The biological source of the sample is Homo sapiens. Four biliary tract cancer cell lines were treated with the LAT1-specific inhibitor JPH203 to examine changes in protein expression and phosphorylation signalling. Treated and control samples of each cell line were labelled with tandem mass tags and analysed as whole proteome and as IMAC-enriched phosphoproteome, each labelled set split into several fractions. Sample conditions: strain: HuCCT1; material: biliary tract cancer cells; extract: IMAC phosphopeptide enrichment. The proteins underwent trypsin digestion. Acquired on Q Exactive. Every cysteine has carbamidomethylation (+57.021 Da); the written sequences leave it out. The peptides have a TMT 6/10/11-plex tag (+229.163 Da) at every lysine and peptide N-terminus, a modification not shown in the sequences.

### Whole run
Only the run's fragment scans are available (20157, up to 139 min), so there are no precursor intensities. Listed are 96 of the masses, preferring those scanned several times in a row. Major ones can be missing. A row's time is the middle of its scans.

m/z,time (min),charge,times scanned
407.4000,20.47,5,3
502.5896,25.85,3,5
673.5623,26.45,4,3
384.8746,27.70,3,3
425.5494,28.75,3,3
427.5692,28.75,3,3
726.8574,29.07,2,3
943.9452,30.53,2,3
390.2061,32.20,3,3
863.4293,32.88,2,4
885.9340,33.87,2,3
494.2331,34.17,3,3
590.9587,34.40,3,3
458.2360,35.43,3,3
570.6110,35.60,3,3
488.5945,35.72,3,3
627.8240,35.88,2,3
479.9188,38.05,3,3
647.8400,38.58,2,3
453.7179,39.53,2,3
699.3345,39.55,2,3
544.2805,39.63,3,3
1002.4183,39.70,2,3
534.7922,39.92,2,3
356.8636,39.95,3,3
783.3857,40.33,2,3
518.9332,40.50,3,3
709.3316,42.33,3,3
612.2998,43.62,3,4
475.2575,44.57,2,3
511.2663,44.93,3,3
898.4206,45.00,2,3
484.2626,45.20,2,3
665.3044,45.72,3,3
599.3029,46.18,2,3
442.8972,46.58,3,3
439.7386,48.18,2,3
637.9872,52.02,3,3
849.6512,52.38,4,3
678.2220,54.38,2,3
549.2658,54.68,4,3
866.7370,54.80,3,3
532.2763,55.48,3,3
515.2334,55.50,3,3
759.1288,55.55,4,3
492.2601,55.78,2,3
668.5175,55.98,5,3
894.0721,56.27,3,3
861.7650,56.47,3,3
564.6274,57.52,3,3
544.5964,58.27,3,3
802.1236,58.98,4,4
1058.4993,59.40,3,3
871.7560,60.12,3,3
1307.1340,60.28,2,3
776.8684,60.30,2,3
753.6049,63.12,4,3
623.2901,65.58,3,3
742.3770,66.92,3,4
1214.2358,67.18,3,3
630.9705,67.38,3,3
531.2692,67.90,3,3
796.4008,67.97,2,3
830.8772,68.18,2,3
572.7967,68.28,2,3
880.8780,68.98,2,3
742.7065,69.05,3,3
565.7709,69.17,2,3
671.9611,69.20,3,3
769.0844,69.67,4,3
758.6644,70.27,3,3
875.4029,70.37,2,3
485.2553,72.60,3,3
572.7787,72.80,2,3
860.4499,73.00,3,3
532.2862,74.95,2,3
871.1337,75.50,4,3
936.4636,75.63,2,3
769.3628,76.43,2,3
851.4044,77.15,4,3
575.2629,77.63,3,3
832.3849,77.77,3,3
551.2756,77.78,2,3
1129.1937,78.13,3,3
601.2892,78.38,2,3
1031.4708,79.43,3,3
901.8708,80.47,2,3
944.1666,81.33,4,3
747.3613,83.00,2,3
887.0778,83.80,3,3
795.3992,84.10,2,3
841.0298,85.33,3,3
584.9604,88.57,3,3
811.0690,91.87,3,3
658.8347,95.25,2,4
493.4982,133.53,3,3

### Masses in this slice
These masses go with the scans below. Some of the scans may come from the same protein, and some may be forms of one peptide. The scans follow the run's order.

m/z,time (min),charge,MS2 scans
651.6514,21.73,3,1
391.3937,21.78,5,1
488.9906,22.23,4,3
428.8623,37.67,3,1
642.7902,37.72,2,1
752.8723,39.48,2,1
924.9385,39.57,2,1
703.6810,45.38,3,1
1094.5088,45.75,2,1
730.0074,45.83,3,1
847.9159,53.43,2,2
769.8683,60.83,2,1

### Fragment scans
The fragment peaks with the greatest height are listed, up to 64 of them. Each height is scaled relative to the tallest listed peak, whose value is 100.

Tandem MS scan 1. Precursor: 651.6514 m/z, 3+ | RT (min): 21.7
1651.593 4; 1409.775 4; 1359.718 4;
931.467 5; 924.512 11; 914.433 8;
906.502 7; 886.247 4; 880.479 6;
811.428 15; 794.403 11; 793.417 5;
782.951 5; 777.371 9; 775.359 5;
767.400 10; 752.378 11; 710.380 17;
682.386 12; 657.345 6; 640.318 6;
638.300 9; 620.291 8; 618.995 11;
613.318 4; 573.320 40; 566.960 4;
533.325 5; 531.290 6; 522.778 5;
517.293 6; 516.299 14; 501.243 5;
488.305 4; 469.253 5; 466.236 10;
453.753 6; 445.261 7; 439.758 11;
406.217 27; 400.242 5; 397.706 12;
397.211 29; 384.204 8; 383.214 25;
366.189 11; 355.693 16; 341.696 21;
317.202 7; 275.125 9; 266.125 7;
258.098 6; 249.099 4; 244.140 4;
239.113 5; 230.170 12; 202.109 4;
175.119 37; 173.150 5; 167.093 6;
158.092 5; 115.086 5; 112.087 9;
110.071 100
Peaks accounted for:
* 175.119 = y(1)
* 317.202 = b(1)
* 445.261 = b(2)
* 516.299 = b(3)
* 573.320 = b(4)
* 710.380 = b(5)
* 355.693 = b(5)^2+
* 811.428 = b(6)
* 406.217 = b(6)^2+
* 924.512 = b(7)
* 531.290 = b(8)^2+
* 158.092 = y(1)-17
* 400.242 = y(3)-98
* 657.345 = y(5)-98
* 931.467 = y(7)-98
* 466.236 = y(7)-98^2+
* 793.417 = b(6)-18
* 794.403 = b(6)-17
* 397.211 = b(6)-18^2+
* 397.706 = b(6)-17^2+
* 906.502 = b(7)-18
* 453.753 = b(7)-18^2+
* 522.778 = b(8)-17^2+
* 488.305 = a(3)
* 682.386 = a(5)
* 618.995 = p-98^3+
* 239.113 = internal HT
* 266.125 = internal HQ
* 275.125 = internal HH
* 110.071 = Imm-H
* 112.087 = Imm-R-17
* 230.170 = tag ion
Interpretation: SQAGHTLHHQES[Phospho]RR (99%)

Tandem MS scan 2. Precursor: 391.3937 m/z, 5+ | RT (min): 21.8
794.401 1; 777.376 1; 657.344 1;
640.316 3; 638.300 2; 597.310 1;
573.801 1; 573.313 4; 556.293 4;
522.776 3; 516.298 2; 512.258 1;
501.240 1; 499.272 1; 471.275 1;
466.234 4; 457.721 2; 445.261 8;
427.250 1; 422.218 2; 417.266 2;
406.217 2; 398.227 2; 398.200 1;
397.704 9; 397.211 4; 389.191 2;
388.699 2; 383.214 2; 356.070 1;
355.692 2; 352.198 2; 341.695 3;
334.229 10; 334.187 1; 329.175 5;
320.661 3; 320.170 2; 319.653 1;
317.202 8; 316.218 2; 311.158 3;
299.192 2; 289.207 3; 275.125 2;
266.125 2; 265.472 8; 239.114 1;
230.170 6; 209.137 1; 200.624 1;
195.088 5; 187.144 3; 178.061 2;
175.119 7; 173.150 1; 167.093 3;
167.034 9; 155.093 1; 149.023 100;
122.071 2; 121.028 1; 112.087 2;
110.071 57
The same neutral mass as scan 1, in a different charge state and at about the same time. Recurring here: scan 1's b(1), b(2), b(3), b(4), b(5)^2+, b(6)^2+ and y(1).
Peaks accounted for:
* 175.119 = y(1)
* 317.202 = b(1)
* 445.261 = b(2)
* 516.298 = b(3)
* 573.313 = b(4)
* 355.692 = b(5)^2+
* 406.217 = b(6)^2+
* 200.624 = y(3)-98^2+
* 657.344 = y(5)-98
* 329.175 = y(5)-98^2+
* 466.234 = y(7)-98^2+
* 427.250 = b(2)-18
* 499.272 = b(3)-17
* 556.293 = b(4)-17
* 794.401 = b(6)-17
* 397.211 = b(6)-18^2+
* 397.704 = b(6)-17^2+
* 522.776 = b(8)-17^2+
* 289.207 = a(1)
* 417.266 = a(2)
* 266.125 = internal AGH
* 334.187 = internal HTL-18
* 352.198 = internal HTL
* 110.071 = Imm-H
* 112.087 = Imm-R-17
* 230.170 = tag ion
Interpretation: SQAGHTLHHQES[Phospho]RR (99%)

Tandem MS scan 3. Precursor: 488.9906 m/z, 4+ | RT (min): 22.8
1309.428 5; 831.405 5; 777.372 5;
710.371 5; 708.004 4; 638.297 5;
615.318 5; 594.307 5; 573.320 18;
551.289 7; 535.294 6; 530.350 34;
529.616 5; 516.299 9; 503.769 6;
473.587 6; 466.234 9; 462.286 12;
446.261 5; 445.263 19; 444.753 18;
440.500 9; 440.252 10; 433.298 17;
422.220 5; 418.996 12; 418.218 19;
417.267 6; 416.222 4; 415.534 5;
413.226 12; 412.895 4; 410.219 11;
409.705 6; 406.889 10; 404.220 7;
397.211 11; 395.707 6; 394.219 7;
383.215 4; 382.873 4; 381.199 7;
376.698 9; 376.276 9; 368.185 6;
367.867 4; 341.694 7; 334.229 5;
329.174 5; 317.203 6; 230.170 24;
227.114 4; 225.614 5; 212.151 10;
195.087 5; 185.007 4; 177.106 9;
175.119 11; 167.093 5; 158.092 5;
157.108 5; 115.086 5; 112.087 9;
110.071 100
The same neutral mass as scan 1, at another charge. Recurring here: scan 1's b(1), b(2), b(3), b(4) and y(1).
Peaks accounted for:
* 175.119 = y(1)
* 317.203 = b(1)
* 445.263 = b(2)
* 516.299 = b(3)
* 573.320 = b(4)
* 157.108 = y(1)-18
* 158.092 = y(1)-17
* 329.174 = y(5)-98^2+
* 466.234 = y(7)-98^2+
* 397.211 = b(6)-18^2+
* 417.267 = a(2)
* 110.071 = Imm-H
* 112.087 = Imm-R-17
* 230.170 = tag ion
Interpretation: SQAGHTLHHQES[Phospho]RR (95%); SQAGHT[Phospho]LHHQESRR (5%)

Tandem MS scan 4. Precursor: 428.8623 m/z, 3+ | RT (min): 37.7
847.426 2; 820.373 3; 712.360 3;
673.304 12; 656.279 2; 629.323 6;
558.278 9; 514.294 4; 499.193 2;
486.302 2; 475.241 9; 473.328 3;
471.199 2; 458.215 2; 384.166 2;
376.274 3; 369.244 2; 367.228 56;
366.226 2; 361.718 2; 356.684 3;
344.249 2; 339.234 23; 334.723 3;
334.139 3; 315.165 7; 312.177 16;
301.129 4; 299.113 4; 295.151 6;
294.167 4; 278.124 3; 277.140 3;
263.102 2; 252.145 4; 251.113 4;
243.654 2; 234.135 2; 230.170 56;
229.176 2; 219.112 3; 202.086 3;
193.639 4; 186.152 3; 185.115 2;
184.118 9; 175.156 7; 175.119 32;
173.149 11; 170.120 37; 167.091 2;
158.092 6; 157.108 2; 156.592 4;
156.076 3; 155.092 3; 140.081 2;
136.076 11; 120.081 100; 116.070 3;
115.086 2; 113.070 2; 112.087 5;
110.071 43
Peaks accounted for:
* 175.119 = y(1)
* 312.177 = y(2)
* 156.592 = y(2)^2+
* 475.241 = y(3)
* 367.228 = b(1)
* 184.118 = b(1)^2+
* 514.294 = b(2)
* 629.323 = b(3)
* 315.165 = b(3)^2+
* 157.108 = y(1)-18
* 158.092 = y(1)-17
* 294.167 = y(2)-18
* 295.151 = y(2)-17
* 458.215 = y(3)-17
* 558.278 = y(4)-98
* 673.304 = y(5)-98
* 820.373 = y(6)-98
* 712.360 = b(4)-98
* 356.684 = b(4)-98^2+
* 339.234 = a(1)
* 486.302 = a(2)
* 263.102 = internal FD
* 301.129 = internal YH
* 110.071 = Imm-H
* 112.087 = Imm-R-17
* 120.081 = Imm-F
* 136.076 = Imm-Y
* 230.170 = tag ion
Interpretation: HFDT[Phospho]YHR (99%)

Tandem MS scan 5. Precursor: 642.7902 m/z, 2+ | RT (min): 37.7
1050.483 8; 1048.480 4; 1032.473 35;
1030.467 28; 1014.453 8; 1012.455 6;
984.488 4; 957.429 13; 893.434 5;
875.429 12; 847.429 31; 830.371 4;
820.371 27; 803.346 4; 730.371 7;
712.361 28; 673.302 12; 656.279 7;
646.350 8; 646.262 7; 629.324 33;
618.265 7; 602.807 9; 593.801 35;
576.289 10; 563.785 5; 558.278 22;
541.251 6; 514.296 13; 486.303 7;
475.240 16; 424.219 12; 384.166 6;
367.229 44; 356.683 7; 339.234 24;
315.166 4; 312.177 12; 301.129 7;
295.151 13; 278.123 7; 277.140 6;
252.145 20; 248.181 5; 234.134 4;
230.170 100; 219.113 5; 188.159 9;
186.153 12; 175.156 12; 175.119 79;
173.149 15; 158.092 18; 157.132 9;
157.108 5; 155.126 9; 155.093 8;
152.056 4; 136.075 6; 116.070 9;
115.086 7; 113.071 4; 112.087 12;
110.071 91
The same neutral mass as scan 4, at another charge and at about the same time. The peaks in common include that scan's b(1), b(2), b(3), y(1), y(2) and y(3).
Peaks accounted for:
* 175.119 = y(1)
* 312.177 = y(2)
* 475.240 = y(3)
* 367.229 = b(1)
* 514.296 = b(2)
* 629.324 = b(3)
* 157.108 = y(1)-18
* 158.092 = y(1)-17
* 295.151 = y(2)-17
* 558.278 = y(4)-98
* 673.302 = y(5)-98
* 820.371 = y(6)-98
* 712.361 = b(4)-98
* 356.683 = b(4)-98^2+
* 875.429 = b(5)-98
* 339.234 = a(1)
* 486.303 = a(2)
* 593.801 = p-98^2+
* 301.129 = internal YH
* 110.071 = Imm-H
* 112.087 = Imm-R-17
* 136.075 = Imm-Y
* 230.170 = tag ion
Interpretation: HFDT[Phospho]YHR (99%)

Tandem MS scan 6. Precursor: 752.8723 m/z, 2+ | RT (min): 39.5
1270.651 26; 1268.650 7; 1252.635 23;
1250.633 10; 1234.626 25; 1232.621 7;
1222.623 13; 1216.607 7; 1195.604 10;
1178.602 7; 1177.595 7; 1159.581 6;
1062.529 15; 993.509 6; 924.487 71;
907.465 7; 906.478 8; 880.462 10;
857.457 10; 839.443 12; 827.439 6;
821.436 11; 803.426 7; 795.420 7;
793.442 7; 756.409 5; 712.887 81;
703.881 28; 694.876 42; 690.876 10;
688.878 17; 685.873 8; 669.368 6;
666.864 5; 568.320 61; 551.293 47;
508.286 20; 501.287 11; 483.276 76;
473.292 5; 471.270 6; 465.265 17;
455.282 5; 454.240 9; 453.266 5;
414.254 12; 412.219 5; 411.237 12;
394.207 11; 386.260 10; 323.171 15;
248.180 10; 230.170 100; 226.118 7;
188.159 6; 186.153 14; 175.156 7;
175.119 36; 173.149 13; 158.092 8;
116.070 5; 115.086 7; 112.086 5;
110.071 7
Peaks accounted for:
* 175.119 = y(1)
* 471.270 = y(4)
* 568.320 = y(5)
* 669.368 = y(6)
* 827.439 = y(8)
* 924.487 = y(9)
* 414.254 = b(2)
* 158.092 = y(1)-17
* 454.240 = y(4)-17
* 551.293 = y(5)-17
* 906.478 = y(9)-18
* 907.465 = y(9)-17
* 993.509 = y(10)-98
* 483.276 = b(3)-98
* 839.443 = b(7)-98
* 386.260 = a(2)
* 703.881 = p-98^2+
* 323.171 = internal PPQ
* 394.207 = internal PPQA
* 112.086 = Imm-R-17
* 230.170 = tag ion
Interpretation: PSS[Phospho]PGTTPPQAR (98%)

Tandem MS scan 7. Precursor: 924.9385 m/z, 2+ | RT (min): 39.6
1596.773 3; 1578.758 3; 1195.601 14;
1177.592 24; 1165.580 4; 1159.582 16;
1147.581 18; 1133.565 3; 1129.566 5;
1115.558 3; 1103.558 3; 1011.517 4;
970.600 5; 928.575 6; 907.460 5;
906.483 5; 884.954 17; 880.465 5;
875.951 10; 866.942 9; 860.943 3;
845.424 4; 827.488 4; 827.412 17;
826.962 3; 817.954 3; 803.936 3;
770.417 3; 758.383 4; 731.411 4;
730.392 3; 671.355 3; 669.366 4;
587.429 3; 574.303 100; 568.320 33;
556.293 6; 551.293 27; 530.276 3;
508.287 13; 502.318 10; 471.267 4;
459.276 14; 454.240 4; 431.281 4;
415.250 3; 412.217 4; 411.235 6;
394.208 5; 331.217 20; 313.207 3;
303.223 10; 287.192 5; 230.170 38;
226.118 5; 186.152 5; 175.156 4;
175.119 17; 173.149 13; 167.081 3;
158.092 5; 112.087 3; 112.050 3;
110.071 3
Relative to scan 6, the neutral mass is about 344.13 Da heavier. Shared peaks include scan 6's y(1), y(4), y(5) and y(6). Shifted by that mass: that scan's b(2) to 758.383 (b(5) here).
Peaks accounted for:
* 175.119 = y(1)
* 471.267 = y(4)
* 568.320 = y(5)
* 669.366 = y(6)
* 770.417 = y(7)
* 331.217 = b(1)
* 459.276 = b(2)
* 574.303 = b(3)
* 671.355 = b(4)
* 758.383 = b(5)
* 158.092 = y(1)-17
* 454.240 = y(4)-17
* 551.293 = y(5)-17
* 906.483 = y(9)-18
* 907.460 = y(9)-17
* 1177.592 = y(12)-98
* 556.293 = b(3)-18
* 827.412 = b(6)-98
* 303.223 = a(1)
* 431.281 = a(2)
* 730.392 = a(5)
* 875.951 = p-98^2+
* 226.118 = internal PQ
* 394.208 = internal PPQA
* 112.087 = Imm-R-17
* 230.170 = tag ion
Interpretation: TQDPSS[Phospho]PGTTPPQAR (60%); TQDPS[Phospho]SPGTTPPQAR (35%)

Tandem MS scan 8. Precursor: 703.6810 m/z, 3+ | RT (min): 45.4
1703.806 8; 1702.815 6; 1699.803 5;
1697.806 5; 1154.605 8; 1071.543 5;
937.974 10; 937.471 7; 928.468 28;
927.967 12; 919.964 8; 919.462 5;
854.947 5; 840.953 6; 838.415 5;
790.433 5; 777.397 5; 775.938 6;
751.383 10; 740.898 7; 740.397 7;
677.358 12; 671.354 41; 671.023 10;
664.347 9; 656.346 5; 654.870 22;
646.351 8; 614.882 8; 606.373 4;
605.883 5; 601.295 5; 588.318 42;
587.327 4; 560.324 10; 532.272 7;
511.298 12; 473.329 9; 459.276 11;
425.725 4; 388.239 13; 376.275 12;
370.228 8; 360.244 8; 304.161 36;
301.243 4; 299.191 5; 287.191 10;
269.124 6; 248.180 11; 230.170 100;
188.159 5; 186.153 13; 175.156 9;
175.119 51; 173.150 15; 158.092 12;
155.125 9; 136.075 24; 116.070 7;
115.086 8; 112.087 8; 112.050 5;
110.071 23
Peaks accounted for:
* 175.119 = y(1)
* 304.161 = y(2)
* 532.272 = y(4)
* 287.191 = b(1)
* 388.239 = b(2)
* 459.276 = b(3)
* 158.092 = y(1)-17
* 601.295 = y(5)-98
* 370.228 = b(2)-18
* 360.244 = a(2)
* 112.087 = Imm-R-17
* 136.075 = Imm-Y
* 230.170 = tag ion
Interpretation: GTAQYSSQKS[Phospho]VEER isolated at M+1 (50%); GTAQYS[Phospho]SQKSVEER isolated at M+1 (10%); GTAQYSS[Phospho]QKSVEER isolated at M+1 (10%); GTAQ[Deamidated]Y[Phospho]SSQKSVEER (10%)

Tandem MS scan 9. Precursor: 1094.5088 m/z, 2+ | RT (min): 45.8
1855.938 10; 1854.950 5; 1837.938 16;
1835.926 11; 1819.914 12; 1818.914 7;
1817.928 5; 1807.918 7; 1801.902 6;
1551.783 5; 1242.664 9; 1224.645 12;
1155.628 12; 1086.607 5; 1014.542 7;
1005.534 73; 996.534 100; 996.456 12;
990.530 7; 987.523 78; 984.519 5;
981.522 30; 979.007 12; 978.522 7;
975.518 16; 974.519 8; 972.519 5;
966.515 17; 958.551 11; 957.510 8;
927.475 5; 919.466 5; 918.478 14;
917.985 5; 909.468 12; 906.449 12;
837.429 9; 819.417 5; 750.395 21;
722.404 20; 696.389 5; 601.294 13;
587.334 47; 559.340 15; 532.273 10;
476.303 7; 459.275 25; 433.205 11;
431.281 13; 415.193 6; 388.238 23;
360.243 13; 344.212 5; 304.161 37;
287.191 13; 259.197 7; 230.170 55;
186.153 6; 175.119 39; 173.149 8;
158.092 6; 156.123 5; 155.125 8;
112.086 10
Peaks accounted for:
* 175.119 = y(1)
* 304.161 = y(2)
* 433.205 = y(3)
* 532.273 = y(4)
* 287.191 = b(1)
* 388.238 = b(2)
* 459.275 = b(3)
* 587.334 = b(4)
* 750.395 = b(5)
* 837.429 = b(6)
* 158.092 = y(1)-17
* 415.193 = y(3)-18
* 601.294 = y(5)-98
* 958.551 = y(6)-98
* 1086.607 = y(7)-98
* 819.417 = b(6)-18
* 906.449 = b(7)-98
* 696.389 = b(9)-98^2+
* 259.197 = a(1)
* 360.243 = a(2)
* 431.281 = a(3)
* 559.340 = a(4)
* 722.404 = a(5)
* 112.086 = Imm-R-17
* 230.170 = tag ion
Interpretation: GTAQYSS[Phospho]QKS[Phospho]VEER (95%)

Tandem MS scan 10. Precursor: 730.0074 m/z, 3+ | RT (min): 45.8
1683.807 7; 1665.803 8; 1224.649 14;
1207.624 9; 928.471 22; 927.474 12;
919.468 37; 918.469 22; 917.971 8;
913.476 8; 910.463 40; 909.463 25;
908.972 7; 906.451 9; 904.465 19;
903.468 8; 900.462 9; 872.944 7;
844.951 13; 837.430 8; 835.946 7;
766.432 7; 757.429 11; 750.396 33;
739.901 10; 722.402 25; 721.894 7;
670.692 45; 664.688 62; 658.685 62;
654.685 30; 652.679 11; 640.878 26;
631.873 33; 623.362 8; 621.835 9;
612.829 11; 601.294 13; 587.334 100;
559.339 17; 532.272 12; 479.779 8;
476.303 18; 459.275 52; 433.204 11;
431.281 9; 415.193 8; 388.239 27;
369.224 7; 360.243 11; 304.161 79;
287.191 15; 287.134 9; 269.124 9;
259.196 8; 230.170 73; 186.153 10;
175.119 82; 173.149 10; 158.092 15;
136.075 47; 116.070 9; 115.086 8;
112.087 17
Same neutral mass as scan 9, at another charge and at about the same time. Shared peaks include scan 9's b(3), b(4), b(5), b(6), y(1), y(2), y(3) and y(4).
Peaks accounted for:
* 175.119 = y(1)
* 304.161 = y(2)
* 433.204 = y(3)
* 532.272 = y(4)
* 287.191 = b(1)
* 388.239 = b(2)
* 459.275 = b(3)
* 587.334 = b(4)
* 750.396 = b(5)
* 837.430 = b(6)
* 158.092 = y(1)-17
* 287.134 = y(2)-17
* 415.193 = y(3)-18
* 601.294 = y(5)-98
* 479.779 = y(6)-98^2+
* 906.451 = b(7)-98
* 259.196 = a(1)
* 360.243 = a(2)
* 431.281 = a(3)
* 559.339 = a(4)
* 722.402 = a(5)
* 112.087 = Imm-R-17
* 136.075 = Imm-Y
* 230.170 = tag ion
Interpretation: GTAQYSS[Phospho]QKS[Phospho]VEER (95%); GTAQYS[Phospho]SQKS[Phospho]VEER (5%)

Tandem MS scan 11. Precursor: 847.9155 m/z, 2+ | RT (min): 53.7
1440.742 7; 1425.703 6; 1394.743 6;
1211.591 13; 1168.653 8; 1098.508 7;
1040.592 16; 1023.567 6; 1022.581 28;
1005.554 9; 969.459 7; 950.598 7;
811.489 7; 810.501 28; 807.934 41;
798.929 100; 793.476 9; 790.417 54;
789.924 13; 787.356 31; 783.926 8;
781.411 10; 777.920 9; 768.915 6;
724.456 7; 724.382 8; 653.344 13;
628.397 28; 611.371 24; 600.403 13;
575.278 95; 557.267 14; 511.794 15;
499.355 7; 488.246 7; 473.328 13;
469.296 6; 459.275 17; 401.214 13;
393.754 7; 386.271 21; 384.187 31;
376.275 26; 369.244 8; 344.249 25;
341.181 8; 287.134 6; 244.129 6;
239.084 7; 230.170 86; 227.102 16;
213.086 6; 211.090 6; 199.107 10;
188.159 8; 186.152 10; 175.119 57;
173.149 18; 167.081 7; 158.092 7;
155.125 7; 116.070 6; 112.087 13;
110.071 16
Peaks accounted for:
* 175.119 = y(1)
* 401.214 = y(3)
* 488.246 = y(4)
* 575.278 = y(5)
* 787.356 = y(7)
* 386.271 = b(1)
* 499.355 = b(2)
* 628.397 = b(3)
* 158.092 = y(1)-17
* 287.134 = y(2)-17
* 384.187 = y(3)-17
* 557.267 = y(5)-18
* 969.459 = y(9)-98
* 1098.508 = y(10)-98
* 1211.591 = y(11)-98
* 611.371 = b(3)-17
* 724.456 = b(4)-17
* 810.501 = b(5)-98
* 1022.581 = b(7)-98
* 511.794 = b(7)-98^2+
* 600.403 = a(3)
* 798.929 = p-98^2+
* 199.107 = internal PE-28
* 213.086 = internal PD
* 227.102 = internal PE
* 112.087 = Imm-R-17
* 230.170 = tag ion
Interpretation: RLEIS[Phospho]PDSSPER (99%)

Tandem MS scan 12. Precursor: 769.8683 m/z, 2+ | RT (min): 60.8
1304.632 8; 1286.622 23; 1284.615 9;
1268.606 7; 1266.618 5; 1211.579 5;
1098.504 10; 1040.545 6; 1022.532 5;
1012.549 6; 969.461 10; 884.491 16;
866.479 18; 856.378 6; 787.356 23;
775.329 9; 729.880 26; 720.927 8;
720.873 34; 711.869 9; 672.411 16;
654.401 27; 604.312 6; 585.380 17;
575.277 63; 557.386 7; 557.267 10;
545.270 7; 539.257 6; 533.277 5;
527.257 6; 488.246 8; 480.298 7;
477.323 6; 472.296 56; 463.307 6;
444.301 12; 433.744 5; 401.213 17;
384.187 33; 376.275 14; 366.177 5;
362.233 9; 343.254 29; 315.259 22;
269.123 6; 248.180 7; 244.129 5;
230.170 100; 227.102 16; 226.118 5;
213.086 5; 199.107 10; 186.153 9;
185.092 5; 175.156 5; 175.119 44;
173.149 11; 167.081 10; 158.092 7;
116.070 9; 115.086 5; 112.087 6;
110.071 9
Relative to scan 11, this peptide measures about 156.09 Da lighter. The peaks in common include that scan's y(1), y(3), y(4), y(5) and y(7). Shifted by that mass: that scan's b(2) to 343.254 (b(1) here), b(3) to 472.296 (b(2) here).
Peaks accounted for:
* 175.119 = y(1)
* 401.213 = y(3)
* 488.246 = y(4)
* 575.277 = y(5)
* 787.356 = y(7)
* 343.254 = b(1)
* 472.296 = b(2)
* 585.380 = b(3)
* 158.092 = y(1)-17
* 384.187 = y(3)-17
* 557.267 = y(5)-18
* 856.378 = y(8)-98
* 969.461 = y(9)-98
* 1098.504 = y(10)-98
* 654.401 = b(4)-98
* 866.479 = b(6)-98
* 1040.545 = b(8)-98
* 315.259 = a(1)
* 444.301 = a(2)
* 557.386 = a(3)
* 720.873 = p-98^2+
* 167.081 = internal SP-18
* 185.092 = internal SP
* 199.107 = internal PE-28
* 213.086 = internal PD
* 227.102 = internal PE
* 112.087 = Imm-R-17
* 230.170 = tag ion
Interpretation: LEIS[Phospho]PDSSPER (98%)

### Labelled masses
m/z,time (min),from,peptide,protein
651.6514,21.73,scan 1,SQAGHTLHHQES[Phospho]RR,PKP2
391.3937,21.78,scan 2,SQAGHTLHHQES[Phospho]RR,PKP2
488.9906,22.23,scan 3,SQAGHTLHHQES[Phospho]RR (site uncertain),PKP2
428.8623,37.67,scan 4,HFDT[Phospho]YHR,PKP2
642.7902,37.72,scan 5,HFDT[Phospho]YHR,PKP2
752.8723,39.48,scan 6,PSS[Phospho]PGTTPPQAR,CHAF1B
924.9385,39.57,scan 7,TQDPSS[Phospho]PGTTPPQAR (site uncertain),CHAF1B
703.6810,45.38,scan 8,GTAQYSSQKS[Phospho]VEER isolated at M+1 (modification uncertain),PKP2
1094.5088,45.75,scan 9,GTAQYSS[Phospho]QKS[Phospho]VEER,PKP2
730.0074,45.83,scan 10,GTAQYSS[Phospho]QKS[Phospho]VEER (site uncertain),PKP2
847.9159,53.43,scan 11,RLEIS[Phospho]PDSSPER,PKP2
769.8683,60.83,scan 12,LEIS[Phospho]PDSSPER,PKP2

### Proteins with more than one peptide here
- Scans 1, 2, 3, 4, 5, 8, 9, 10, 11 and 12: 5 peptides of Plakophilin-2 (PKP2, Q99959). These scans cover residues 126-139, 147-158, 172-185 and 213-219 of its 881 residues.
- Scans 6 and 7: 2 peptides of Chromatin assembly factor 1 subunit B (CHAF1B, Q13112). These scans cover residues 424-438 of its 559 residues.